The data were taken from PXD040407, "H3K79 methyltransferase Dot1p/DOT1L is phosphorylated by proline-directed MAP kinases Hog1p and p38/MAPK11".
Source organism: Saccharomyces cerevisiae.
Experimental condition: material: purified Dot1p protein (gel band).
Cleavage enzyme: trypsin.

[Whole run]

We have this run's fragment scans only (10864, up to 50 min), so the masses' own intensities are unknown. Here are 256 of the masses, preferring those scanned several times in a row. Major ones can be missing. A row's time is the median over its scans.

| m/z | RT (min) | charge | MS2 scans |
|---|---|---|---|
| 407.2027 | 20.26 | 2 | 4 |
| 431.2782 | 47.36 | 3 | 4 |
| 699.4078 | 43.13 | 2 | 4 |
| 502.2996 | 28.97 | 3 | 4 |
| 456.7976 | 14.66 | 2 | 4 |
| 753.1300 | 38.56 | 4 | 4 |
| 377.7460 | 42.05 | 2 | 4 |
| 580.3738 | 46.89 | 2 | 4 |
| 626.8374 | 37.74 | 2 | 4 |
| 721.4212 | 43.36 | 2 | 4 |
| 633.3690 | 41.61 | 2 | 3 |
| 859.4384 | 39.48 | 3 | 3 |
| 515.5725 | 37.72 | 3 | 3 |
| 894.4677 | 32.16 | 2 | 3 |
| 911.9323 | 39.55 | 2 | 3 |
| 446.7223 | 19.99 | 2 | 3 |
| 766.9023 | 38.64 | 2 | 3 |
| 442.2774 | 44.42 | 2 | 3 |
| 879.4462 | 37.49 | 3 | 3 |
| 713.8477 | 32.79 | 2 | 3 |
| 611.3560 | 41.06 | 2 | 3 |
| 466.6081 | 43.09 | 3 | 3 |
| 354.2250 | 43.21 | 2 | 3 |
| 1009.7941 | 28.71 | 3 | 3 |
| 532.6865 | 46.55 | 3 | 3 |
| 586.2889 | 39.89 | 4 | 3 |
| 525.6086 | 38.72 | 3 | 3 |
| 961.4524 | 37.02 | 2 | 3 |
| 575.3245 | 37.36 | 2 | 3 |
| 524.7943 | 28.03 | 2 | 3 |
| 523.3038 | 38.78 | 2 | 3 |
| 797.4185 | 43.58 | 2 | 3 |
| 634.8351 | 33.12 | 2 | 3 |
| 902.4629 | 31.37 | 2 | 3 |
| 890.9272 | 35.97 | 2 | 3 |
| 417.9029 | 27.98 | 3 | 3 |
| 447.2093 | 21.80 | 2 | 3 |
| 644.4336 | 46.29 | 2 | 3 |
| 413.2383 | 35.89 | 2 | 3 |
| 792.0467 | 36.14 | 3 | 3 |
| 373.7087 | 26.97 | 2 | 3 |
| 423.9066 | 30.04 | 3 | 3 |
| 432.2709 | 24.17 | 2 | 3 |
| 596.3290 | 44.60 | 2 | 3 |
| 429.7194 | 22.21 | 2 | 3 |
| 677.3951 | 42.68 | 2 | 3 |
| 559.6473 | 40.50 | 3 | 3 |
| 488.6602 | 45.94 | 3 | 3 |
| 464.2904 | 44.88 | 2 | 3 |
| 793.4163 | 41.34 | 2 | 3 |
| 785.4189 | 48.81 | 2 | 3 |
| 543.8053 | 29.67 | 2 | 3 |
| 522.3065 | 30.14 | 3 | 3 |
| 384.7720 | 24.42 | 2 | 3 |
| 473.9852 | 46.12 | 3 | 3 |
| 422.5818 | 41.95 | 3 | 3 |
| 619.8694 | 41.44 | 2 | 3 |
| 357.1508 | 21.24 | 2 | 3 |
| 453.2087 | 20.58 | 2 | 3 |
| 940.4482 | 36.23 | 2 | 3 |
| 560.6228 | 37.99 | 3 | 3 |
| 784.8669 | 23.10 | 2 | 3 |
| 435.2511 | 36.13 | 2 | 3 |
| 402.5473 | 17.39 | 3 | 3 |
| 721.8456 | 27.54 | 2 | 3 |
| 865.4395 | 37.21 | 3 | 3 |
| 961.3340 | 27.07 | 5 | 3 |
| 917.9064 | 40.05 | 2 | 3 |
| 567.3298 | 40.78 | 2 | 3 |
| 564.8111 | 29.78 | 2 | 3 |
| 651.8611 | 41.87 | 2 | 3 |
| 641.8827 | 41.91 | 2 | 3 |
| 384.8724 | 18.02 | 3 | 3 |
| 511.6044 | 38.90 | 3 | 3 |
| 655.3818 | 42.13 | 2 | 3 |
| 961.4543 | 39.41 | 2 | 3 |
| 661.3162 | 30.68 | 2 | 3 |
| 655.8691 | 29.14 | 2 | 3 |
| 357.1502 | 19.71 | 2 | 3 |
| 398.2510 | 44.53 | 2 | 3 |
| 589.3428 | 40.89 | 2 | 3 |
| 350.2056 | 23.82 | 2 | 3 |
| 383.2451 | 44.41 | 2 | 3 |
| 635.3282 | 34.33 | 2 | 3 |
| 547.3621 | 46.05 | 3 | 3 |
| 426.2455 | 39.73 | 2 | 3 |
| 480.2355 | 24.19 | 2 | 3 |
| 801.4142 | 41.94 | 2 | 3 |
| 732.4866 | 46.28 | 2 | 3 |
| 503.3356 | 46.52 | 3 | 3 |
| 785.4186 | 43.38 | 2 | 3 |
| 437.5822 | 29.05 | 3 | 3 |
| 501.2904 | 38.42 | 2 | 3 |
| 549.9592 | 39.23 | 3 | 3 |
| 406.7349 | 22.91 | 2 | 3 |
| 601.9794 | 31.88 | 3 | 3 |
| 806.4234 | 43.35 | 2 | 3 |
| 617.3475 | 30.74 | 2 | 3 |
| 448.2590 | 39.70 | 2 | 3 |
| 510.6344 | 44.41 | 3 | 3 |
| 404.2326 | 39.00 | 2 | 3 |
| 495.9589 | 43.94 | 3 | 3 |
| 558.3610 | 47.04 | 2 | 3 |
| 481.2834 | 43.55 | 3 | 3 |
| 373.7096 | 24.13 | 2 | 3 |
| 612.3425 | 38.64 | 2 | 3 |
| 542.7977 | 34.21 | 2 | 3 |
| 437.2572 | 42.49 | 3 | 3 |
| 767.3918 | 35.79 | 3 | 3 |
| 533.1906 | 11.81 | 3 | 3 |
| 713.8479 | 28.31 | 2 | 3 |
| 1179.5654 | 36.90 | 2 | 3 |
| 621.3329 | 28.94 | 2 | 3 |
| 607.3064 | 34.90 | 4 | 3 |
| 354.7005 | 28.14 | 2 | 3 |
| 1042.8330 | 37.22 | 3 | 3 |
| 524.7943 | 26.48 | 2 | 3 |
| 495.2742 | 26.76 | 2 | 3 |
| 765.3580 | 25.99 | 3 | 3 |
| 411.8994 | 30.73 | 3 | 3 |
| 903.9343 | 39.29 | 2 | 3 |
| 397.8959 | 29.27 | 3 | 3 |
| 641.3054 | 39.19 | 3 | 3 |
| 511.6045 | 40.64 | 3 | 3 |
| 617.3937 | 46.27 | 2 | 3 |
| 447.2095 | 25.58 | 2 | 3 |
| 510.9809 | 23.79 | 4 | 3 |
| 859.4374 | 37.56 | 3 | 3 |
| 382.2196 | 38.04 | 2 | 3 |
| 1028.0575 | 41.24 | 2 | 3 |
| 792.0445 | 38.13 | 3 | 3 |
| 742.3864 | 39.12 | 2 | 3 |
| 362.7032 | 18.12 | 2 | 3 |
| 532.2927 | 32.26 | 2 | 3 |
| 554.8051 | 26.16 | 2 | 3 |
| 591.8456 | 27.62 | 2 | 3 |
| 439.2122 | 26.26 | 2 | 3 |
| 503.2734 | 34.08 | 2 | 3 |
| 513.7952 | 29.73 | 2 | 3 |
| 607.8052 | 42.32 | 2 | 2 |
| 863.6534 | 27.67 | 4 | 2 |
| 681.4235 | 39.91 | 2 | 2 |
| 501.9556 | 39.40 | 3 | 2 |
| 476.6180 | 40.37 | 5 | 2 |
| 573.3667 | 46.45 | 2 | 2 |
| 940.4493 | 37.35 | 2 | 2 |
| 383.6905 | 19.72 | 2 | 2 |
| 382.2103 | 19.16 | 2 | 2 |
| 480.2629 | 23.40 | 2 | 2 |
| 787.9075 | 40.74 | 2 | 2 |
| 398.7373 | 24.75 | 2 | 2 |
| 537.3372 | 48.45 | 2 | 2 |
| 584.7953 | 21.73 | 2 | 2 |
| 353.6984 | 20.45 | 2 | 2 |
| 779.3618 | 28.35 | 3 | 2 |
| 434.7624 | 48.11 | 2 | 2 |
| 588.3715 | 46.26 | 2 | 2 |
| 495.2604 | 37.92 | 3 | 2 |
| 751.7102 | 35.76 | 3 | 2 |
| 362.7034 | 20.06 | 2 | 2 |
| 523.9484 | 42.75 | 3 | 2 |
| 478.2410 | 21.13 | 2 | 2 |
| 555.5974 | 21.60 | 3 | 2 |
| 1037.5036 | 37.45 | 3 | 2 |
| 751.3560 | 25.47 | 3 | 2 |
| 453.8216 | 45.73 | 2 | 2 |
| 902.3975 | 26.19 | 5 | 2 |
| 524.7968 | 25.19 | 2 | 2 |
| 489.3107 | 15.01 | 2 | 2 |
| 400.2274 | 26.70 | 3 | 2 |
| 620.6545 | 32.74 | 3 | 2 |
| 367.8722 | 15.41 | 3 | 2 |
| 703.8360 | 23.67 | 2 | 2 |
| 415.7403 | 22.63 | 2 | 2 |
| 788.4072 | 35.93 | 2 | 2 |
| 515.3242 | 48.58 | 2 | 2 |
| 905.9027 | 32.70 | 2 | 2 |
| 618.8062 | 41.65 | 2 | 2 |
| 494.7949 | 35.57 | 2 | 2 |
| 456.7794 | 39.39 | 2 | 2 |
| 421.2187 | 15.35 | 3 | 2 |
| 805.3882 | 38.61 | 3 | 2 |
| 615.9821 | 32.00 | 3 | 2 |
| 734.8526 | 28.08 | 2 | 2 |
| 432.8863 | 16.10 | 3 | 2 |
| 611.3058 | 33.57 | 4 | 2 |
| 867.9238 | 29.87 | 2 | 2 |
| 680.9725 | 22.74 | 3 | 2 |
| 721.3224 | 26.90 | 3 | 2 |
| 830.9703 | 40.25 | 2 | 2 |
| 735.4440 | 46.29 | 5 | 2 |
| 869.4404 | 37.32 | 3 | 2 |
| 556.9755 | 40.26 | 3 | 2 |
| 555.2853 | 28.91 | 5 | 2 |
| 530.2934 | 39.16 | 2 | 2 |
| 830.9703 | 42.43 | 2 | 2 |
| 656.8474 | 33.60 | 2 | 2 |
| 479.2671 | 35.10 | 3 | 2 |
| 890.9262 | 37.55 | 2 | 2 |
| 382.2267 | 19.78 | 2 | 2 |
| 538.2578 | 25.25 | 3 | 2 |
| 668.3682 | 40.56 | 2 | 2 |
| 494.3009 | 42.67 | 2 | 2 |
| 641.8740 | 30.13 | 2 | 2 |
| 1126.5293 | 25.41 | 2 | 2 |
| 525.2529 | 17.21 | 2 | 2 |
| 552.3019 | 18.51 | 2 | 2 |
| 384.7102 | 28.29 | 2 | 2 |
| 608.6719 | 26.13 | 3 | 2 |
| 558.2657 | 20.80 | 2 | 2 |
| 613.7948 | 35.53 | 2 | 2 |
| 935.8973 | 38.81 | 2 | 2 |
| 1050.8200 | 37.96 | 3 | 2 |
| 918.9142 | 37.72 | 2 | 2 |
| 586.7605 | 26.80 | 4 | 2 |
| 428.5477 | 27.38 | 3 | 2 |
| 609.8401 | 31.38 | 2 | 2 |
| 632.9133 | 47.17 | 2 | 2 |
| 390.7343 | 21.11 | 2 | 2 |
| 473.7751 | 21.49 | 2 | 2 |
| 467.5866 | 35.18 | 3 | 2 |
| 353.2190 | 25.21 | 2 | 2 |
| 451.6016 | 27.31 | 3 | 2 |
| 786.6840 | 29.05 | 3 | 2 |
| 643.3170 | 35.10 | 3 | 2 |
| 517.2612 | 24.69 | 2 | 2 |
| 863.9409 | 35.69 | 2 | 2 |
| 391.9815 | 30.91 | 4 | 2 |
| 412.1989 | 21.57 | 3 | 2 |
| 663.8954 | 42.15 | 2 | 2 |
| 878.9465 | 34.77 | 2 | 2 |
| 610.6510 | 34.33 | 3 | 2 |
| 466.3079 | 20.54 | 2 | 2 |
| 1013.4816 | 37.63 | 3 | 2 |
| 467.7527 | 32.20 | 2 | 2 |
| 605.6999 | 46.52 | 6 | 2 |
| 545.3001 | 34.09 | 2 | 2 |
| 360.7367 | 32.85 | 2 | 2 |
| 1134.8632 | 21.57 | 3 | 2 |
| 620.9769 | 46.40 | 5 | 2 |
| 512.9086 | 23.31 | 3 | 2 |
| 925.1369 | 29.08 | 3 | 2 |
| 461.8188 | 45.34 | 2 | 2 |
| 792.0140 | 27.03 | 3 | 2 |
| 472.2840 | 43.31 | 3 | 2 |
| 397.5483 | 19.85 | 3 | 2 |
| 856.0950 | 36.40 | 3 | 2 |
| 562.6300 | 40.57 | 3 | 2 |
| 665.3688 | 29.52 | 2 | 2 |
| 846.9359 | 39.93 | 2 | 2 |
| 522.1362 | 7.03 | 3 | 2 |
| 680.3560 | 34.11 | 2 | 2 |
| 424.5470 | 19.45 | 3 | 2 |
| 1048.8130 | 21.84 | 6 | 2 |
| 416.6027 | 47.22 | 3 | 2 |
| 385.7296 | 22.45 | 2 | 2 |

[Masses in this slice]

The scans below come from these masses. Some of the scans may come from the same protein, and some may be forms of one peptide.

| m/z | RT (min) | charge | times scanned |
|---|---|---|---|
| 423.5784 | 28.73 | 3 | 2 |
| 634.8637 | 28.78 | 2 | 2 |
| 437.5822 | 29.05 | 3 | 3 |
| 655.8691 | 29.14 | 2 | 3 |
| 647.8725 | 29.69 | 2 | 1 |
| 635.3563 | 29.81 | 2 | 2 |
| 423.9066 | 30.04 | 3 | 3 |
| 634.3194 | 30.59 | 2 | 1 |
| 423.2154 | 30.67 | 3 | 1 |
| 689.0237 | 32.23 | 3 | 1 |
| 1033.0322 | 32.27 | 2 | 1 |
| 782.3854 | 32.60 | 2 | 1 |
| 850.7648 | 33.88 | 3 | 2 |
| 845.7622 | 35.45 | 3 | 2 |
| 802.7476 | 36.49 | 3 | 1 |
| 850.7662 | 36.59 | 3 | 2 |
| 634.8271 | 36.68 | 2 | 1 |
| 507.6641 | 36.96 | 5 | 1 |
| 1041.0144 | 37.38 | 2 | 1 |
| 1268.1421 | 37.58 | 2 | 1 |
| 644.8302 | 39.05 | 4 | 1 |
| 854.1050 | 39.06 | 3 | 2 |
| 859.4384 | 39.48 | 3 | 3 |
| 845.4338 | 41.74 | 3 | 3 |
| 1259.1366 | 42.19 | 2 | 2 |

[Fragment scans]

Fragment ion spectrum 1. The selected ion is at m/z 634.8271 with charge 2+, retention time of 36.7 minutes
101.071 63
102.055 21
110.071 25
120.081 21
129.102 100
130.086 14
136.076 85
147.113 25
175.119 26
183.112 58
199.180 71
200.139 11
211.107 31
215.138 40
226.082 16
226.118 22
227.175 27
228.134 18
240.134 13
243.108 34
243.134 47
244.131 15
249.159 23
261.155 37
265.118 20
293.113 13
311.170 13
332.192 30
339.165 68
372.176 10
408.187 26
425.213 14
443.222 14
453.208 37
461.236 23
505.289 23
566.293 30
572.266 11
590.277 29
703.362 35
Putative peptide: [-17.0265]-QVQNLLEEANK 99%
Explained peaks:
101.071,imm Q
102.055,imm E
129.102,y1-H2O+
130.086,y1-NH3+
147.113,y1+
183.112,a2+
211.107,b2+
244.131,y2-NH3+
261.155,y2+
311.170,a3+
332.192,y3+
339.165,b3+
372.176,int. LEE
425.213,a4+
443.222,y4-H2O+
453.208,b4+
461.236,y4+
566.293,b5+
572.266,y5-H2O+
590.277,y5+
703.362,y6+

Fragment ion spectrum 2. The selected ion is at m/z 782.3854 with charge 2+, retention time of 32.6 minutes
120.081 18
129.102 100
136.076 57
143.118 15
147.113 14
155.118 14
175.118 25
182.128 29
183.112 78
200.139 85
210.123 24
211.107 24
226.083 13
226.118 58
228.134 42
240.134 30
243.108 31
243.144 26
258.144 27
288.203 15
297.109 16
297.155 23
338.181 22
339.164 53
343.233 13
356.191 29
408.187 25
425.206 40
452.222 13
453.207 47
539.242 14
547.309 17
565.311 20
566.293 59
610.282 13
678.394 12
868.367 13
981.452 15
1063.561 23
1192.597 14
Putative peptide: QVQNLLEEANKYD 99%
Explained peaks:
136.076,imm Y
200.139,a2+
210.123,b2-H2O+
211.107,b2-NH3+
228.134,b2+
243.108,int. QN
243.144,int. NK
297.109,y2+
338.181,b3-H2O+
339.164,b3-NH3+
356.191,b3+
425.206,y3+
452.222,b4-H2O+
453.207,b4-NH3+
539.242,y4+
565.311,b5-H2O+
566.293,b5-NH3+
610.282,y5+
678.394,b6-H2O+
868.367,y7+
981.452,y8+

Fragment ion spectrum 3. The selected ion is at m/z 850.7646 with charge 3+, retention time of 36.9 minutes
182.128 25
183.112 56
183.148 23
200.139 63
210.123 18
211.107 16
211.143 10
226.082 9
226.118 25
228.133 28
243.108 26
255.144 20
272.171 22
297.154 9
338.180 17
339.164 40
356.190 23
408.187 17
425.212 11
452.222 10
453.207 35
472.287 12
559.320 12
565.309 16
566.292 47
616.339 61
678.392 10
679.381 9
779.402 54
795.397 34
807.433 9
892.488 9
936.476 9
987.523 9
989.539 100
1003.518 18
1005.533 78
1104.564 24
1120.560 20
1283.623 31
Relative to scan 2, this peptide measures about 986.52 Da heavier. Recurring here: scan 2's b2+ and b3+. Moved by the same mass: scan 2's y2+ to 1283.623 (y11+ here).
Putative peptide: QVQNLLEEANKYDP[+15.9949]IYGSSLPR 75%
Explained peaks:
183.148,int. LP-CO
200.139,a2+
210.123,b2-H2O+
211.107,b2-NH3+
211.143,int. LP
228.133,b2+
243.108,int. QN
255.144,y2-NH3+
272.171,y2+
338.180,b3-H2O+
339.164,b3-NH3+
356.190,b3+
452.222,b4-H2O+
453.207,b4-NH3+
472.287,y4+
559.320,y5+
565.309,b5-H2O+
566.292,b5-NH3+
616.339,y6+
678.392,b6-H2O+
679.381,b6-NH3+
779.402,y7+
807.433,b7-H2O+
892.488,y8+
936.476,b8-H2O+
987.523,y9-H2O+
1005.533,y9+
1120.560,y10+
1283.623,y11+

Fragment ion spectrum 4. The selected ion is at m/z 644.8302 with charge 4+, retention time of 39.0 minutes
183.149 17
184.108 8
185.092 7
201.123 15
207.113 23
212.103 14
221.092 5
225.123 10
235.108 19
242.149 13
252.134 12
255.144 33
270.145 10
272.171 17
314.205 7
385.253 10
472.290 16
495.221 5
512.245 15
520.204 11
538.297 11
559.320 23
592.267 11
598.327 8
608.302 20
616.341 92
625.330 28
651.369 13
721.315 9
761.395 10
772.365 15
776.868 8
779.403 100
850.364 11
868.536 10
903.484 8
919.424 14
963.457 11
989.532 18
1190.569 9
Putative peptide: [+42.0106]-QVQNLLEEANKYDPIYGSSLPR 40%
Explained peaks:
201.123,int. SL
221.092,int. YG
242.149,a2+
252.134,b2-H2O+
255.144,y2-NH3+
270.145,b2+
272.171,y2+
385.253,y3+
472.290,y4+
495.221,b4-NH3+
512.245,b4+
559.320,y5+
598.327,y6-H2O+
608.302,b5-NH3+
616.341,y6+
625.330,b5+
761.395,y7-H2O+
779.403,y7+
989.532,y9+

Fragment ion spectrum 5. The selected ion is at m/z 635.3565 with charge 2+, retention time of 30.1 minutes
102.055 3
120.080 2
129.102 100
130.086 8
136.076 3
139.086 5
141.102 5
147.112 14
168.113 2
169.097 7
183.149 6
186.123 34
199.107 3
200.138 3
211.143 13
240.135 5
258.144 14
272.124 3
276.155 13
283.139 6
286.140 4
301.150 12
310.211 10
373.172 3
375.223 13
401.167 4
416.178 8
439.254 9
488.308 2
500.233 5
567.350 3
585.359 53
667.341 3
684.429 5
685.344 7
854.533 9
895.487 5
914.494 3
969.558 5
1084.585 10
Putative peptide: GKDN[+0.9840]GLVPLVEK 99%
Explained peaks:
102.055,imm E
129.102,y1-H2O+
130.086,y1-NH3+
147.112,y1+
168.113,b2-H2O+
169.097,b2-NH3+
183.149,int. PL-CO
186.123,b2+
211.143,int. PL
258.144,y2-H2O+
276.155,y2+
283.139,b3-H2O+
286.140,int. N[+0.9840]GL
301.150,b3+
310.211,int. LVP
375.223,y3+
401.167,int. DN[+0.9840]GL
416.178,b4+
439.254,int. PLVE
488.308,y4+
567.350,y5-H2O+
585.359,y5+
667.341,b7-H2O+
684.429,y6+
685.344,b7+
854.533,y8+
895.487,b9+
969.558,y9+
1084.585,y10+

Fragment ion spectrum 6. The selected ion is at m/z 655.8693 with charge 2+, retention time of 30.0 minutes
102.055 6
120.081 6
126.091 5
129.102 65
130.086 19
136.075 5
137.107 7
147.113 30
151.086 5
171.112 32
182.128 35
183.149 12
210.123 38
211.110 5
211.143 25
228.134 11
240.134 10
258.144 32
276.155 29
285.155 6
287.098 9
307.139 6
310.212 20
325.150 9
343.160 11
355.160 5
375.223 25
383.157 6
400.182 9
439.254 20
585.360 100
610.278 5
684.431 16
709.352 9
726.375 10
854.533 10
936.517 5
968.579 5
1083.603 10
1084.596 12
Against scan 5, the neutral mass is about 41.03 Da heavier. Recurring here: that scan's y1+, y2+, y3+, y5+, y6+ and y8+. Moved by the same mass: scan 5's b7+ to 726.375, b9+ to 936.517.
Putative peptide: [+42.0106]-GKDNGLVPLVEK 85%
Explained peaks:
102.055,imm E
129.102,y1-H2O+
130.086,y1-NH3+
147.113,y1+
171.112,int. GL
183.149,int. PL-CO
210.123,b2-H2O+
211.110,b2-NH3+
211.143,int. PL
228.134,b2+
258.144,y2-H2O+
276.155,y2+
285.155,int. NGL
287.098,int. DNG
310.212,int. LVP
325.150,b3-H2O+
343.160,b3+
375.223,y3+
400.182,int. DNGL
439.254,int. PLVE
585.360,y5+
610.278,b6-NH3+
684.431,y6+
709.352,b7-NH3+
726.375,b7+
854.533,y8+
936.517,b9+
968.579,y9+
1083.603,y10+

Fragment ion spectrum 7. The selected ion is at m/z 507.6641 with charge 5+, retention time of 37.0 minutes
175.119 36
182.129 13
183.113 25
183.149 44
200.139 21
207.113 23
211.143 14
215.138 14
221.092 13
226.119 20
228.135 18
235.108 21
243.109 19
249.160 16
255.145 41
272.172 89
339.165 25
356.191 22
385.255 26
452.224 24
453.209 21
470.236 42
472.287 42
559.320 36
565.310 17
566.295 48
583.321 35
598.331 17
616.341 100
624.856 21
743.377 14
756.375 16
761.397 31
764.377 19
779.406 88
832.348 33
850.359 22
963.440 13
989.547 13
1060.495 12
Putative peptide: QVQNLLEEANKYDPIYGSSLPR 99%
Explained peaks:
175.119,y1+
183.149,int. PI-CO
200.139,a2+
211.143,int. PI
221.092,int. YG
228.135,b2+
243.109,int. QN
255.145,y2-NH3+
272.172,y2+
339.165,b3-NH3+
356.191,b3+
385.255,y3+
452.224,b4-H2O+
453.209,b4-NH3+
470.236,b4+
472.287,y4+
559.320,y5+
565.310,b5-H2O+
566.295,b5-NH3+
583.321,b5+
598.331,y6-H2O+
616.341,y6+
761.397,y7-H2O+
764.377,b13-H2O++
779.406,y7+
989.547,y9+

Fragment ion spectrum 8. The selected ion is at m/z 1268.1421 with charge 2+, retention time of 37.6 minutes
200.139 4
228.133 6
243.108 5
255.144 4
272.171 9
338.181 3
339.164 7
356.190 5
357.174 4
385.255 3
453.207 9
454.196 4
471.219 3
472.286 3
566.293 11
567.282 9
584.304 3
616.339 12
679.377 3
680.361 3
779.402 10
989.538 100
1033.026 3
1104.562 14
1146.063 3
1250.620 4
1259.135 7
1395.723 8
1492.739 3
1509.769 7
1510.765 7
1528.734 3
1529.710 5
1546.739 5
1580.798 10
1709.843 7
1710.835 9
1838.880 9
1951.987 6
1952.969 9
Against scan 7, the neutral mass is about 0.99 Da heavier. The peaks in common include scan 7's b2+, b3+, y2+, y3+, y4+, y6+, y7+ and y9+. Moved by the same mass: that scan's b4+ to 471.219, b5+ to 584.304.
Putative peptide: QVQN[+0.9840]LLEEANKYDPIYGSSLPR 98%
Explained peaks:
200.139,a2+
228.133,b2+
255.144,y2-NH3+
272.171,y2+
338.181,b3-H2O+
339.164,b3-NH3+
356.190,b3+
357.174,int. QN[+0.9840]L
385.255,y3+
453.207,b4-H2O+
454.196,b4-NH3+
471.219,b4+
472.286,y4+
566.293,b5-H2O+
567.282,b5-NH3+
584.304,b5+
616.339,y6+
679.377,b6-H2O+
680.361,b6-NH3+
779.402,y7+
989.538,y9+
1033.026,y18++
1104.562,y10+
1146.063,y20-NH3++
1250.620,b11-H2O+
1259.135,parent-H2O++
1395.723,y12+
1492.739,y13-NH3+
1509.769,y13+
1510.765,y13+ 13C
1528.734,b13-H2O+
1529.710,b13-NH3+
1546.739,b13+
1580.798,y14+
1709.843,y15+
1710.835,y15+ 13C
1838.880,y16+
1951.987,y17+

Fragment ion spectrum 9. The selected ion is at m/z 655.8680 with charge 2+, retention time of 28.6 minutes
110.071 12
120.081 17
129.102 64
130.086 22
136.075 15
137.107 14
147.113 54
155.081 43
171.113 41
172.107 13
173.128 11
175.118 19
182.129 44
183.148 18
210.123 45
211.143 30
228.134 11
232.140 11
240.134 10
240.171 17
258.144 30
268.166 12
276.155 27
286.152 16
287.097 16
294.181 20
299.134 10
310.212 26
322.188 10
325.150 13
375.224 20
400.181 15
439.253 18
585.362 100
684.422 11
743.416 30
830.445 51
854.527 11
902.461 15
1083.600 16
The same precursor as scan 6. Shared peaks include scan 6's b2+, y1+, y2+, y3+, y5+, y6+, y8+ and y10+.
Putative peptide: [+42.0106]-GKDNGLVPLVEK 85%
Explained peaks:
129.102,y1-H2O+
130.086,y1-NH3+
147.113,y1+
210.123,b2-H2O+
228.134,b2+
258.144,y2-H2O+
276.155,y2+
287.097,int. DNG
310.212,int. LVP
325.150,b3-H2O+
375.224,y3+
400.181,int. DNGL
439.253,int. PLVE
585.362,y5+
684.422,y6+
854.527,y8+
1083.600,y10+

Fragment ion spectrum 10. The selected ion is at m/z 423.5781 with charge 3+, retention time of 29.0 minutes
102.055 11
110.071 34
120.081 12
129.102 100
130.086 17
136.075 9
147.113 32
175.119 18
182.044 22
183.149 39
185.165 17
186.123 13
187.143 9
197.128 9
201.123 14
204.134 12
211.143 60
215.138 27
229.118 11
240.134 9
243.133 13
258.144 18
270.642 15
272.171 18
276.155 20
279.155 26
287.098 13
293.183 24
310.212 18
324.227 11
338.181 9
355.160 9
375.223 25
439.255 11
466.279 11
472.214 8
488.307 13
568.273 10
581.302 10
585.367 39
Against scan 5, this peptide measures about 0.99 Da lighter. The peaks in common include scan 5's b2+, y1+, y2+, y3+ and y4+.
Putative peptide: GKDNGLVPLVEK 99%
Explained peaks:
102.055,imm E
129.102,y1-H2O+
130.086,y1-NH3+
147.113,y1+
186.123,b2+
258.144,y2-H2O+
276.155,y2+
287.098,int. DNG
293.183,y5++
310.212,int. LVP
375.223,y3+
439.255,int. PLVE
472.214,b5+
488.307,y4+
568.273,b6-NH3+

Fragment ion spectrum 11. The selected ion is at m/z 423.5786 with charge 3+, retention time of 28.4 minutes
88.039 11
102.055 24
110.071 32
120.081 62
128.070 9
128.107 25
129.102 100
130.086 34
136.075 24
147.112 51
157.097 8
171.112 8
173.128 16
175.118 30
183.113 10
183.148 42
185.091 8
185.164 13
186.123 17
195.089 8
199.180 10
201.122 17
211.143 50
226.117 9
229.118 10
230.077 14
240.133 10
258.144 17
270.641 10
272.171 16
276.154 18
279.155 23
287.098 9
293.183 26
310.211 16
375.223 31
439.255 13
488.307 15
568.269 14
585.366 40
Same precursor as scan 10. Recurring here: that scan's b2+, y1+, y2+, y3+, y4+ and y5++.
Putative peptide: GKDNGLVPLVEK 99%
Explained peaks:
88.039,imm D
102.055,imm E
129.102,y1-H2O+
130.086,y1-NH3+
147.112,y1+
186.123,b2+
258.144,y2-H2O+
276.154,y2+
287.098,int. DNG
293.183,y5++
310.211,int. LVP
375.223,y3+
439.255,int. PLVE
488.307,y4+
568.269,b6-NH3+

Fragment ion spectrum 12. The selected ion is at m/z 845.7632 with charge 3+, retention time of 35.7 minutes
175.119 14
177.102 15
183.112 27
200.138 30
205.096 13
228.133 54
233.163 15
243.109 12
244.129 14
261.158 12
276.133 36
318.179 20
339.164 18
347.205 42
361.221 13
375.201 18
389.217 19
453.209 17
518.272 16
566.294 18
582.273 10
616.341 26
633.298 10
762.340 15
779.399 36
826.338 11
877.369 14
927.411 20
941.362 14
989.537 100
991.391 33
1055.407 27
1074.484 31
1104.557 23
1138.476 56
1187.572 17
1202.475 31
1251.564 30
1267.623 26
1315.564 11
Putative peptide: QVQN[+0.9840]LLEEANKYDPIYGSSLPR 45%; or QVQNLLEEAN[+0.9840]KYDPIYGSSLPR 25%; or QVQ[+0.9840]NLLEEANKYDPIYGSSLPR 10%
The site of the modification is ambiguous.
Explained peaks for the first candidate:
175.119,y1+
200.138,a2+
228.133,b2+
339.164,b3-NH3+
453.209,b4-H2O+
566.294,b5-H2O+
616.341,y6+
779.399,y7+
989.537,y9+
1104.557,y10+
1267.623,y11+

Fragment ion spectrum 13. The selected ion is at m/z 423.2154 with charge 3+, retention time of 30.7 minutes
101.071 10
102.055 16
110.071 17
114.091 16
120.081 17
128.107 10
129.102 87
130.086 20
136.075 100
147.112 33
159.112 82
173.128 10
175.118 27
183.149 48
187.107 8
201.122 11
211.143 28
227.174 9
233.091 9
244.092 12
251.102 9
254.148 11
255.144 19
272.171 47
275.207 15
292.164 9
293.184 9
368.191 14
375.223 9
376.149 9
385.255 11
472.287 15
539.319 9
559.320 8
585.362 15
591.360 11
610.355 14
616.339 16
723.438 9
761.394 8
Relative to scan 7, this peptide measures about 1266.66 Da lighter. The peaks in common include scan 7's y1+, y2+, y3+, y4+, y5+ and y6+.
Putative peptide: YDPIYGSSLPR 99%
Explained peaks:
136.075,imm Y
175.118,y1+
251.102,a2+
255.144,y2-NH3+
272.171,y2+
376.149,b3+
385.255,y3+
472.287,y4+
559.320,y5+
616.339,y6+
761.394,y7-H2O+

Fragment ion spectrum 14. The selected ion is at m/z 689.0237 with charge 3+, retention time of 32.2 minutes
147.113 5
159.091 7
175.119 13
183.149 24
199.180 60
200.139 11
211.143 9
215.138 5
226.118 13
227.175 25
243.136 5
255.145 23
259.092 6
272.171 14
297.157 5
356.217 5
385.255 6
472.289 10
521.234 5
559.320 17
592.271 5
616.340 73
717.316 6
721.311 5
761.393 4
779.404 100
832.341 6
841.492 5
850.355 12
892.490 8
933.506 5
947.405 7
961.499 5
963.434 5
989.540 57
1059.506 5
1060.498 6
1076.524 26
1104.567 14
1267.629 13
Against scan 7, this peptide measures about 469.23 Da lighter. Recurring here: scan 7's y1+, y2+, y3+, y4+, y5+, y6+, y7+ and y9+.
Putative peptide: LLEEANKYDPIYGSSLPR 99%
Explained peaks:
175.119,y1+
183.149,int. PI-CO
199.180,a2+
211.143,int. PI
215.138,int. LE-CO
227.175,b2+
243.136,int. LE
255.145,y2-NH3+
259.092,int. EE
272.171,y2+
356.217,b3+
385.255,y3+
472.289,y4+
521.234,int. NKYD
559.320,y5+
616.340,y6+
761.393,y7-H2O+
779.404,y7+
892.490,y8+
933.506,a8+
961.499,b8+
989.540,y9+
1059.506,b9-NH3+
1076.524,b9+
1104.567,y10+
1267.629,y11+

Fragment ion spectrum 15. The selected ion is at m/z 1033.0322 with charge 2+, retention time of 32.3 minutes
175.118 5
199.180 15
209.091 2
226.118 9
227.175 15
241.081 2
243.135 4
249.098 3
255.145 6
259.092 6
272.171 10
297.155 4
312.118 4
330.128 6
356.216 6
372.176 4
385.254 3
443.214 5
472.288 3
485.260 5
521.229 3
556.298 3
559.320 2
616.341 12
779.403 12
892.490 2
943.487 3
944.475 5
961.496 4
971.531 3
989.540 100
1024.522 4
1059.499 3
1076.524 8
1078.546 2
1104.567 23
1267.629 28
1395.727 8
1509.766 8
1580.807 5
The same neutral mass as scan 14, in a different charge state and at about the same time. The peaks in common include that scan's y4+, y5+, y6+, y7+, y8+, y9+, y10+ and y11+.
Putative peptide: LLEEANKYDPIYGSSLPR 99%
Explained peaks:
175.118,y1+
199.180,a2+
227.175,b2+
241.081,int. EE-H2O
243.135,int. LE
255.145,y2-NH3+
259.092,int. EE
272.171,y2+
312.118,int. EEA-H2O
330.128,int. EEA
356.216,b3+
372.176,int. LEE
385.254,y3+
443.214,int. LEEA
472.288,y4+
485.260,b4+
556.298,b5+
559.320,y5+
616.341,y6+
779.403,y7+
892.490,y8+
943.487,b8-H2O+
944.475,b8-NH3+
961.496,b8+
971.531,y9-H2O+
989.540,y9+
1024.522,parent-NH3++
1059.499,b9-NH3+
1076.524,b9+
1104.567,y10+
1267.629,y11+
1395.727,y12+
1509.766,y13+
1580.807,y14+

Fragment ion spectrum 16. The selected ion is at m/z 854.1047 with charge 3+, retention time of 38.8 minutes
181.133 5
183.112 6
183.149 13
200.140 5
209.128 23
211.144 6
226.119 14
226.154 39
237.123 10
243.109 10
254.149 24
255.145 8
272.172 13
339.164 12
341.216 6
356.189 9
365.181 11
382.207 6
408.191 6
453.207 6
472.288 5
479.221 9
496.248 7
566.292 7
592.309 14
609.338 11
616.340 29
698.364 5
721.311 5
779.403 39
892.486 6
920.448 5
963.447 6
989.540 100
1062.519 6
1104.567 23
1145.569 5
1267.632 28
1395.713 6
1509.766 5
Relative to scan 7, this peptide measures about 26.01 Da heavier. Shared peaks include scan 7's y2+, y4+, y6+, y7+ and y9+. Shifted by that mass: scan 7's b2+ to 254.149, b3+ to 382.207, b4+ to 496.248, b5+ to 609.338.
Putative peptide: [+26.0157]-QVQNLLEEANKYDPIYGSSLPR 75%
Explained peaks:
183.149,int. PI-CO
211.144,int. PI
226.154,a2+
237.123,b2-NH3+
243.109,int. QN
254.149,b2+
255.145,y2-NH3+
272.172,y2+
341.216,int. NLL
356.189,int. QNL
365.181,b3-NH3+
382.207,b3+
472.288,y4+
479.221,b4-NH3+
496.248,b4+
592.309,b5-NH3+
609.338,b5+
616.340,y6+
698.364,y12++
779.403,y7+
892.486,y8+
989.540,y9+
1104.567,y10+
1145.569,y20-NH3++
1267.632,y11+
1395.713,y12+
1509.766,y13+

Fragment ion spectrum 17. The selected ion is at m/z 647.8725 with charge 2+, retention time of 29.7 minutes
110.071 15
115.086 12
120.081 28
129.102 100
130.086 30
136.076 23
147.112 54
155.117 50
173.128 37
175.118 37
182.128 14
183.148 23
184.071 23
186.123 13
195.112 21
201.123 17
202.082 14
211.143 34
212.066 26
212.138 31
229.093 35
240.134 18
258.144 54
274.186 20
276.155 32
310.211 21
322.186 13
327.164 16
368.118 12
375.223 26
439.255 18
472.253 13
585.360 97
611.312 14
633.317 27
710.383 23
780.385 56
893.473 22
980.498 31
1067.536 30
Compared with scan 11, the neutral mass is about 26.02 Da heavier. Recurring here: scan 11's y1+, y2+ and y3+. Shifted by that mass: that scan's b2+ to 212.138.
Putative peptide: [+26.0157]-GKDNGLVPLVEK 85%
Explained peaks:
129.102,y1-H2O+
130.086,y1-NH3+
147.112,y1+
195.112,b2-NH3+
212.138,b2+
258.144,y2-H2O+
276.155,y2+
310.211,int. LVP
327.164,b3+
375.223,y3+
439.255,int. PLVE
585.360,y5+
611.312,b6+
710.383,b7+

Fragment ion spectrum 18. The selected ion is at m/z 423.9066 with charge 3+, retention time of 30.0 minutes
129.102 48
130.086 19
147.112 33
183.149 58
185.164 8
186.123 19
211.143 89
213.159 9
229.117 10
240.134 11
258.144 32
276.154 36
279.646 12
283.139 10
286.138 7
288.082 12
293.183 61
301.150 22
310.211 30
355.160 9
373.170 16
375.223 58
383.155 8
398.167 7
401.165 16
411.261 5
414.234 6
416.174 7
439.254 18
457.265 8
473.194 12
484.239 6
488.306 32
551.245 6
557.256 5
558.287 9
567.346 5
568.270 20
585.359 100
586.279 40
Same neutral mass as scan 5, at another charge and at about the same time. Shared peaks include scan 5's b2+, b3+, b4+, y1+, y2+, y3+, y4+ and y5+.
Putative peptide: GKDN[+0.9840]GLVPLVEK 98%
Explained peaks:
129.102,y1-H2O+
130.086,y1-NH3+
147.112,y1+
183.149,int. PL-CO
185.164,int. LV-CO
186.123,b2+
211.143,int. PL
213.159,int. LV
229.117,int. VE
258.144,y2-H2O+
276.154,y2+
283.139,b3-H2O+
286.138,int. N[+0.9840]GL
288.082,int. DN[+0.9840]G
293.183,y5++
301.150,b3+
310.211,int. LVP
375.223,y3+
398.167,b4-H2O+
401.165,int. DN[+0.9840]GL
416.174,b4+
439.254,int. PLVE
473.194,b5+
488.306,y4+
558.287,a6+
567.346,y5-H2O+
568.270,b6-H2O+
585.359,y5+
586.279,b6+

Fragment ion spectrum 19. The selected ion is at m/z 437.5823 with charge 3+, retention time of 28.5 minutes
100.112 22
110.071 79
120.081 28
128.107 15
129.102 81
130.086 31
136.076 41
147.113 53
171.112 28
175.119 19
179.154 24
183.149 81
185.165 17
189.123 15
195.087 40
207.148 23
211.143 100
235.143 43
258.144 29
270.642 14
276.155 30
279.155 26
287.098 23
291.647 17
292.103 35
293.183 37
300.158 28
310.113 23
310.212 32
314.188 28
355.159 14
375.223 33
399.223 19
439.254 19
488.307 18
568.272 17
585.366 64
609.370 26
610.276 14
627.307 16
Same neutral mass as scan 6, in a different charge state. The peaks in common include scan 6's y1+, y2+ and y3+.
Putative peptide: [+42.0106]-GKDNGLVPLVEK 60%
Explained peaks:
129.102,y1-H2O+
130.086,y1-NH3+
147.113,y1+
258.144,y2-H2O+
276.155,y2+
287.098,int. DNG
293.183,y5++
310.212,int. LVP
375.223,y3+
439.254,int. PLVE
488.307,y4+
610.276,b6-NH3+
627.307,b6+

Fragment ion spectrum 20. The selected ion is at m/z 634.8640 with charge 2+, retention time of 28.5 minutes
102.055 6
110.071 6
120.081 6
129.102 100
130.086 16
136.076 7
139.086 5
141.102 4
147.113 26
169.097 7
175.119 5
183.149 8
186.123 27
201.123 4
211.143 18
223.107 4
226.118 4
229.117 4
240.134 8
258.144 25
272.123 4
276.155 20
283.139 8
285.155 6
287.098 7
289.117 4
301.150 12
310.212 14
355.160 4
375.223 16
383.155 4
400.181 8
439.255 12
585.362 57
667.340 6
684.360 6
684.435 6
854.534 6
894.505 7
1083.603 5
The same neutral mass as scan 11, in a different charge state and at about the same time. Recurring here: that scan's b2+, y1+, y2+ and y3+.
Putative peptide: GKDNGLVPLVEK 99%
Explained peaks:
102.055,imm E
129.102,y1-H2O+
130.086,y1-NH3+
147.113,y1+
169.097,b2-NH3+
183.149,int. PL-CO
186.123,b2+
201.123,int. VE-CO
211.143,int. PL
229.117,int. VE
258.144,y2-H2O+
276.155,y2+
283.139,b3-H2O+
285.155,int. NGL
287.098,int. DNG
301.150,b3+
310.212,int. LVP
375.223,y3+
400.181,int. DNGL
439.255,int. PLVE
585.362,y5+
667.340,b7-NH3+
684.360,b7+
854.534,y8+
894.505,b9+
1083.603,y10+

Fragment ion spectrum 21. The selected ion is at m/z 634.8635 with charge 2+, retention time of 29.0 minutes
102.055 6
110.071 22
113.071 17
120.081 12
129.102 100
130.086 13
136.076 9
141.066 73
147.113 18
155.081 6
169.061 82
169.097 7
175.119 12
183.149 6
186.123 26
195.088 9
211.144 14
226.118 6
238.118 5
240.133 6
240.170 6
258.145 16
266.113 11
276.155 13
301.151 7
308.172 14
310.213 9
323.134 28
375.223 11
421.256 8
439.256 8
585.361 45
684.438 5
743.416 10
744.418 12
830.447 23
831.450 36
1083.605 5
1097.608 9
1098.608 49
The same neutral mass as scan 10, in a different charge state and at about the same time. The peaks in common include that scan's b2+, y1+, y2+ and y3+.
Putative peptide: GKDNGLVPLVEK 99%
Explained peaks:
102.055,imm E
129.102,y1-H2O+
130.086,y1-NH3+
147.113,y1+
169.097,b2-NH3+
186.123,b2+
258.145,y2-H2O+
276.155,y2+
301.151,b3+
310.213,int. LVP
375.223,y3+
439.256,int. PLVE
585.361,y5+
1083.605,y10+

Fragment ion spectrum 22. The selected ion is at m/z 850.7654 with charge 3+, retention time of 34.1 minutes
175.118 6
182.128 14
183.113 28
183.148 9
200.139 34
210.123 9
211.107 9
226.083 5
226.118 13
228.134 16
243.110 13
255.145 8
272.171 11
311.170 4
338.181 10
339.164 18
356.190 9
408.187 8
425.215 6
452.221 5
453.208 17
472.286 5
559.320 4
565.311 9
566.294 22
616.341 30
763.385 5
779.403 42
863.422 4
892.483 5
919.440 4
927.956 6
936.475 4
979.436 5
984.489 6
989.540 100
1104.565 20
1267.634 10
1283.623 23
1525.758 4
Putative peptide: not identified

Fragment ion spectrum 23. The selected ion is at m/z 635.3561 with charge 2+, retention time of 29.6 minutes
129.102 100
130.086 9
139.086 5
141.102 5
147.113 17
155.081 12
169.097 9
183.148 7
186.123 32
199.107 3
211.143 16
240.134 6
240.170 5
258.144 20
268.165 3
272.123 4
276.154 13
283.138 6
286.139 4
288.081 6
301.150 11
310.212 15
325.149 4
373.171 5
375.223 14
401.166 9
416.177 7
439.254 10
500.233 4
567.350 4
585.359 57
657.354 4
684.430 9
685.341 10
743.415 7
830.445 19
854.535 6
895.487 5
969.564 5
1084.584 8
Same neutral mass as scan 18, in a different charge state and at about the same time. Recurring here: scan 18's b2+, b3+, b4+, y1+, y2+, y3+ and y5+.
Putative peptide: GKDN[+0.9840]GLVPLVEK 99%
Explained peaks:
129.102,y1-H2O+
130.086,y1-NH3+
147.113,y1+
169.097,b2-NH3+
183.148,int. PL-CO
186.123,b2+
211.143,int. PL
258.144,y2-H2O+
276.154,y2+
283.138,b3-H2O+
286.139,int. N[+0.9840]GL
288.081,int. DN[+0.9840]G
301.150,b3+
310.212,int. LVP
375.223,y3+
401.166,int. DN[+0.9840]GL
416.177,b4+
439.254,int. PLVE
567.350,y5-H2O+
585.359,y5+
684.430,y6+
854.535,y8+
895.487,b9+
969.564,y9+
1084.584,y10+

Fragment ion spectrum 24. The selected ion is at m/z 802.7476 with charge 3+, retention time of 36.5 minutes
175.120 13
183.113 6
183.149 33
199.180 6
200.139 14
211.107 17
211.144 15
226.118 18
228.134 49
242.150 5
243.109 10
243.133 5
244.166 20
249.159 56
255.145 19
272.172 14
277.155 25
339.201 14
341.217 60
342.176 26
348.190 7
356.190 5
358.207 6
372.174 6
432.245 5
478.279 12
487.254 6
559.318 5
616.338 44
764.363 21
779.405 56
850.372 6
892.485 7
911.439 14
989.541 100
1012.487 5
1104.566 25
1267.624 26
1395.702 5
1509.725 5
Relative to scan 7, the neutral mass is about 128.06 Da lighter. Recurring here: scan 7's y1+, y2+, y5+, y6+, y7+ and y9+. Shifted by that mass: scan 7's b3+ to 228.134 (b2+ here), b4+ to 342.176 (b3+ here).
Putative peptide: VQNLLEEANKYDPIYGSSLPR 99%
Explained peaks:
175.120,y1+
183.149,int. PI-CO
200.139,a2+
211.107,b2-NH3+
211.144,int. PI
228.134,b2+
243.109,int. QN
243.133,int. LE
249.159,int. IY-CO
255.145,y2-NH3+
272.172,y2+
277.155,int. IY
341.217,int. NLL
342.176,b3+
356.190,int. QNL
372.174,int. LEE
559.318,y5+
616.338,y6+
779.405,y7+
892.485,y8+
911.439,y16-NH3++
989.541,y9+
1104.566,y10+
1267.624,y11+

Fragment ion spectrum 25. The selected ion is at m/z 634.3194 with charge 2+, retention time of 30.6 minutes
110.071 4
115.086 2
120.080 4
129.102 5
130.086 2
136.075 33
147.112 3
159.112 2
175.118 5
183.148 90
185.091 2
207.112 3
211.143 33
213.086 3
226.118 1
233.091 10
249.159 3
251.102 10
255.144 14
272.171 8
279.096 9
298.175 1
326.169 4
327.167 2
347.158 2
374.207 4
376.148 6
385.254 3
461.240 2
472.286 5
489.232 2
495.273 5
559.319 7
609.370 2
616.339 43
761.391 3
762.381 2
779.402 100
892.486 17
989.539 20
Same neutral mass as scan 13, at another charge and at about the same time. Recurring here: that scan's b3+, y1+, y2+, y3+, y4+, y5+ and y6+.
Putative peptide: YDPIYGSSLPR 99%
Explained peaks:
136.075,imm Y
175.118,y1+
183.148,int. PI-CO
185.091,int. DP-CO
211.143,int. PI
213.086,int. DP
251.102,a2+
255.144,y2-NH3+
272.171,y2+
279.096,b2+
298.175,int. SLP
326.169,int. DPI
374.207,int. PIY
376.148,b3+
385.254,y3+
461.240,a4+
472.286,y4+
489.232,b4+
495.273,y9++
559.319,y5+
616.339,y6+
761.391,y7-H2O+
762.381,y7-NH3+
779.402,y7+
892.486,y8+
989.539,y9+

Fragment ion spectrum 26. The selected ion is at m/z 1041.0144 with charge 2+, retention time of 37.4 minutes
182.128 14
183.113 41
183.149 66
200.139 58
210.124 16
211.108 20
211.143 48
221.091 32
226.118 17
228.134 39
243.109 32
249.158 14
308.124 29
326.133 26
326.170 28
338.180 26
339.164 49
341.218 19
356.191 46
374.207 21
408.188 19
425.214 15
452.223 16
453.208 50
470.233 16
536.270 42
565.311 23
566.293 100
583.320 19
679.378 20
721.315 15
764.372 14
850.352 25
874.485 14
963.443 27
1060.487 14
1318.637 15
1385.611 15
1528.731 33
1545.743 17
Compared with scan 7, the neutral mass is about 453.27 Da lighter. Shared peaks include scan 7's b2+, b3+, b4+ and b5+. Shifted by that mass: that scan's y7+ to 326.133 (y3+ here), y9+ to 536.270 (y5+ here).
Putative peptide: QVQNLLEEANKYDPIYGS 90%
Explained peaks:
183.149,int. PI-CO
200.139,a2+
210.124,b2-H2O+
211.108,b2-NH3+
211.143,int. PI
221.091,int. YG
228.134,b2+
243.109,int. QN
308.124,y3-H2O+
326.133,y3+
326.170,int. DPI
338.180,b3-H2O+
339.164,b3-NH3+
341.218,int. NLL
356.191,b3+
374.207,int. PIY
452.223,b4-H2O+
453.208,b4-NH3+
470.233,b4+
536.270,y5+
565.311,b5-H2O+
566.293,b5-NH3+
583.320,b5+
679.378,b6-NH3+
764.372,b13-H2O++
1385.611,y12+
1528.731,b13-NH3+
1545.743,b13+

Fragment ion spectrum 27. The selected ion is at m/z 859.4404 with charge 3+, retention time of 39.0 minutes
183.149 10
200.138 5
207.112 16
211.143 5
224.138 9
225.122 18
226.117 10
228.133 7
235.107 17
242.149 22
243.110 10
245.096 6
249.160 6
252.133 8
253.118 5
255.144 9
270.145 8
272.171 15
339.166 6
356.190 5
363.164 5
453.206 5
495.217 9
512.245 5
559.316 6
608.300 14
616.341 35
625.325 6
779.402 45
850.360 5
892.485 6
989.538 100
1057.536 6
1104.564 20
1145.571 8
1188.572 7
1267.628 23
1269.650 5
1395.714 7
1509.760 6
Compared with scan 7, the neutral mass is about 42.02 Da heavier. Recurring here: that scan's y2+, y5+, y6+, y7+ and y9+. Moved by the same mass: that scan's b2+ to 270.145, b4+ to 512.245, b5+ to 625.325.
Putative peptide: [+42.0106]-QVQNLLEEANKYDPIYGSSLPR 50%
Explained peaks:
183.149,int. PI-CO
211.143,int. PI
228.133,y4-NH3++
242.149,a2+
243.110,int. QN
252.133,b2-H2O+
253.118,b2-NH3+
255.144,y2-NH3+
270.145,b2+
272.171,y2+
356.190,int. QNL
495.217,b4-NH3+
512.245,b4+
559.316,y5+
608.300,b5-NH3+
616.341,y6+
625.325,b5+
779.402,y7+
892.485,y8+
989.538,y9+
1104.564,y10+
1145.571,y20-NH3++
1267.628,y11+
1395.714,y12+
1509.760,y13+

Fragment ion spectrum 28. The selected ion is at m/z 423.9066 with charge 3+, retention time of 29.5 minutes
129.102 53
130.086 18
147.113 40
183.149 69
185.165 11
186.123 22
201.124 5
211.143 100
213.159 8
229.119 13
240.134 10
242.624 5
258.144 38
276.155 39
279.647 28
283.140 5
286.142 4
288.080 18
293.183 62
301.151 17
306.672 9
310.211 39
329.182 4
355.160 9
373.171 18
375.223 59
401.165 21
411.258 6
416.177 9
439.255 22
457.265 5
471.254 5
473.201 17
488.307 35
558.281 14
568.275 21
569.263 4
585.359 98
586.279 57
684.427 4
The same precursor as scan 18. Shared peaks include that scan's b5+, b6+, y1+, y2+, y3+, y4+, y5+ and y5++.
Putative peptide: GKDN[+0.9840]GLVPLVEK 98%
Explained peaks:
129.102,y1-H2O+
130.086,y1-NH3+
147.113,y1+
183.149,int. PL-CO
185.165,int. LV-CO
186.123,b2+
201.124,int. VE-CO
211.143,int. PL
213.159,int. LV
229.119,int. VE
258.144,y2-H2O+
276.155,y2+
283.140,b3-H2O+
286.142,int. N[+0.9840]GL
288.080,int. DN[+0.9840]G
293.183,y5++
301.151,b3+
310.211,int. LVP
375.223,y3+
401.165,int. DN[+0.9840]GL
416.177,b4+
439.255,int. PLVE
473.201,b5+
488.307,y4+
568.275,b6-H2O+
585.359,y5+
586.279,b6+
684.427,y6+

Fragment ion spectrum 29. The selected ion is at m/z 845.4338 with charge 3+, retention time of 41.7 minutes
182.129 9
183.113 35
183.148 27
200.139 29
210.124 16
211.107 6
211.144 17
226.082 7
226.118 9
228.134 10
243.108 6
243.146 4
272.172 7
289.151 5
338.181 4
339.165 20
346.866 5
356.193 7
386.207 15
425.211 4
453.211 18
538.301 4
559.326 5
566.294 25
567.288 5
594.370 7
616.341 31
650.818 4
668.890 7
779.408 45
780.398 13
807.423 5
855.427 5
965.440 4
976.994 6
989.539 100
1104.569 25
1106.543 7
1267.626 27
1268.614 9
Same neutral mass as scan 7, at another charge, but 5 min later. Shared peaks include scan 7's b2+, b3+, y2+, y6+, y7+ and y9+.
Putative peptide: QVQNLLEEANKYDPIYGSSLPR 90%
Explained peaks:
183.148,int. PI-CO
200.139,a2+
210.124,b2-H2O+
211.107,b2-NH3+
211.144,int. PI
228.134,b2+
243.108,int. QN
243.146,int. NK
272.172,y2+
338.181,b3-H2O+
339.165,b3-NH3+
356.193,b3+
453.211,b4-NH3+
566.294,b5-NH3+
616.341,y6+
779.408,y7+
855.427,y15++
989.539,y9+
1104.569,y10+
1267.626,y11+

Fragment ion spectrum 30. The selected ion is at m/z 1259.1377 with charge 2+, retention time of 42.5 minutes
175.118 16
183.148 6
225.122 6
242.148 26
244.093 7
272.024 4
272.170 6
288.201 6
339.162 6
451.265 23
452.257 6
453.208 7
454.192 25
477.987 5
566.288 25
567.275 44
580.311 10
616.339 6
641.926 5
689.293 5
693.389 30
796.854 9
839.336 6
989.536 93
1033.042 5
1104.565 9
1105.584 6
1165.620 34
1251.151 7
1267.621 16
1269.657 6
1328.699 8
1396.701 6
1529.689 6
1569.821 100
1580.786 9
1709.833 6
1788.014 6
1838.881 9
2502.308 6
Against scan 29, the neutral mass is about 17.02 Da lighter. Shared peaks include scan 29's y2+, y6+, y9+, y10+ and y11+.
Putative peptide: [-17.0265]-QVQNLLEEANKYDPIYGSSLPR 99%
Explained peaks:
175.118,y1+
272.170,y2+
339.162,b3+
453.208,b4+
566.288,b5+
616.339,y6+
989.536,y9+
1033.042,y18++
1104.565,y10+
1267.621,y11+
1580.786,y14+
1709.833,y15+
1838.881,y16+

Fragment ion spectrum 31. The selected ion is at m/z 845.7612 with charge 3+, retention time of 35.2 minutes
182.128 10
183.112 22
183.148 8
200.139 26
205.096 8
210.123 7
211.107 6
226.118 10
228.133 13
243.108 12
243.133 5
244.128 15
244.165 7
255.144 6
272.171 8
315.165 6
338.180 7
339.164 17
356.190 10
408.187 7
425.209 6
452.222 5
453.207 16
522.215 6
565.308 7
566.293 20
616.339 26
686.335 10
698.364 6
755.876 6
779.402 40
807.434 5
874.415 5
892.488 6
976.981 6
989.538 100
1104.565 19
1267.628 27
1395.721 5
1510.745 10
Same neutral mass as scan 8, at another charge, but 2 min earlier. A modification may sit on another residue here, which would move the fragments between the two sites. Recurring here: that scan's b2+, b3+, y2+, y6+, y7+, y9+, y10+ and y12+.
Putative peptide: QVQNLLEEAN[+0.9840]KYDPIYGSSLPR 99%
Explained peaks:
200.139,a2+
210.123,b2-H2O+
211.107,b2-NH3+
228.133,b2+
243.108,int. QN
243.133,int. LE
244.128,int. N[+0.9840]K
255.144,y2-NH3+
272.171,y2+
315.165,int. AN[+0.9840]K
338.180,b3-H2O+
339.164,b3-NH3+
356.190,b3+
452.222,b4-H2O+
453.207,b4-NH3+
522.215,int. N[+0.9840]KYD
565.308,b5-H2O+
566.293,b5-NH3+
616.339,y6+
698.364,y12++
755.876,y13++
779.402,y7+
807.434,b7-H2O+
892.488,y8+
976.981,y17++
989.538,y9+
1104.565,y10+
1267.628,y11+
1395.721,y12+
1510.745,y13+

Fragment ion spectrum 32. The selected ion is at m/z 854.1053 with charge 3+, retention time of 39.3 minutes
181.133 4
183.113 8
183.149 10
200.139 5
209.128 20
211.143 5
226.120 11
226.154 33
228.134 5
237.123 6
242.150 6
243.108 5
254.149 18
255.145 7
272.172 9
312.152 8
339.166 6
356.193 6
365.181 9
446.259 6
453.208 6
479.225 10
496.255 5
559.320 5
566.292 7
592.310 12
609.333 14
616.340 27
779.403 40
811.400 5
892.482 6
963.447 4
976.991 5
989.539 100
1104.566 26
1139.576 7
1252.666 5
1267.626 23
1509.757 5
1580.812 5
Compared with scan 7, the neutral mass is about 26.01 Da heavier. Shared peaks include that scan's y2+, y5+, y6+, y7+ and y9+. Moved by the same mass: scan 7's b2+ to 254.149, b4+ to 496.255, b5+ to 609.333.
Putative peptide: [+26.0157]-QVQNLLEEANKYDPIYGSSLPR 60%
Explained peaks:
183.149,int. PI-CO
211.143,int. PI
226.154,a2+
228.134,y4-NH3++
237.123,b2-NH3+
243.108,int. QN
254.149,b2+
255.145,y2-NH3+
272.172,y2+
356.193,int. QNL
365.181,b3-NH3+
479.225,b4-NH3+
496.255,b4+
559.320,y5+
592.310,b5-NH3+
609.333,b5+
616.340,y6+
779.403,y7+
892.482,y8+
989.539,y9+
1104.566,y10+
1267.626,y11+
1509.757,y13+
1580.812,y14+

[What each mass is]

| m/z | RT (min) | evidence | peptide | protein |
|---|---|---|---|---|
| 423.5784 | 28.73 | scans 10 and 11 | GKDNGLVPLVEK | DOT1 |
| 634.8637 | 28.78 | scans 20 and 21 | GKDNGLVPLVEK | DOT1 |
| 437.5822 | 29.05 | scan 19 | [+42.0106]-GKDNGLVPLVEK (uncertain) | DOT1, if the peptide is right |
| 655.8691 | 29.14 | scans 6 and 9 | [+42.0106]-GKDNGLVPLVEK | DOT1 |
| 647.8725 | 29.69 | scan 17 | [+26.0157]-GKDNGLVPLVEK | DOT1 |
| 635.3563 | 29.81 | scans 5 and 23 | GKDN[+0.9840]GLVPLVEK | DOT1 |
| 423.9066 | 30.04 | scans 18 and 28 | GKDN[+0.9840]GLVPLVEK | DOT1 |
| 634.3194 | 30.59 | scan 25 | YDPIYGSSLPR | DOT1 |
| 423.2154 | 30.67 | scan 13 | YDPIYGSSLPR | DOT1 |
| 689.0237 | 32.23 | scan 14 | LLEEANKYDPIYGSSLPR | DOT1 |
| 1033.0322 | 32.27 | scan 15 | LLEEANKYDPIYGSSLPR | DOT1 |
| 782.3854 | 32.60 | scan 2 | QVQNLLEEANKYD | DOT1 |
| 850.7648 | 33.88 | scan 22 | unassigned | - |
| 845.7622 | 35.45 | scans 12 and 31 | QVQNLLEEAN[+0.9840]KYDPIYGSSLPR | DOT1 |
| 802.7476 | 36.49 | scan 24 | VQNLLEEANKYDPIYGSSLPR | DOT1 |
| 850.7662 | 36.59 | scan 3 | QVQNLLEEANKYDP[+15.9949]IYGSSLPR (uncertain) | DOT1, if the peptide is right |
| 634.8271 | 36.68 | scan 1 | [-17.0265]-QVQNLLEEANK | DOT1 |
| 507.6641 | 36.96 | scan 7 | QVQNLLEEANKYDPIYGSSLPR | DOT1 |
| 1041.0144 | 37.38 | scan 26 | QVQNLLEEANKYDPIYGS | DOT1 |
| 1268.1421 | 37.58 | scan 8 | QVQN[+0.9840]LLEEANKYDPIYGSSLPR | DOT1 |
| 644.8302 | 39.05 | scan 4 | [+42.0106]-QVQNLLEEANKYDPIYGSSLPR (only a guess) | DOT1, if the peptide is right |
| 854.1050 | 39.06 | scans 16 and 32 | [+26.0157]-QVQNLLEEANKYDPIYGSSLPR (uncertain) | DOT1, if the peptide is right |
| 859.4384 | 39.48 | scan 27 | [+42.0106]-QVQNLLEEANKYDPIYGSSLPR (uncertain) | DOT1, if the peptide is right |
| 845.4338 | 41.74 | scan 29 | QVQNLLEEANKYDPIYGSSLPR | DOT1 |
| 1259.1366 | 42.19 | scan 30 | [-17.0265]-QVQNLLEEANKYDPIYGSSLPR | DOT1 |

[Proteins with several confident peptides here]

- Scans 1, 2, 5, 6, 7, 8, 9, 10, 11, 13, 14, 15, 17, 18, 20, 21, 23, 24, 25, 26, 28, 29, 30 and 31: 8 peptides of Histone-lysine N-methyltransferase, H3 lysine-79 specific (DOT1, Q04089). These scans cover residues 57-78 and 88-99 of its 582 residues. Scans 3, 4, 12, 16, 19, 27 and 32 may belong here too.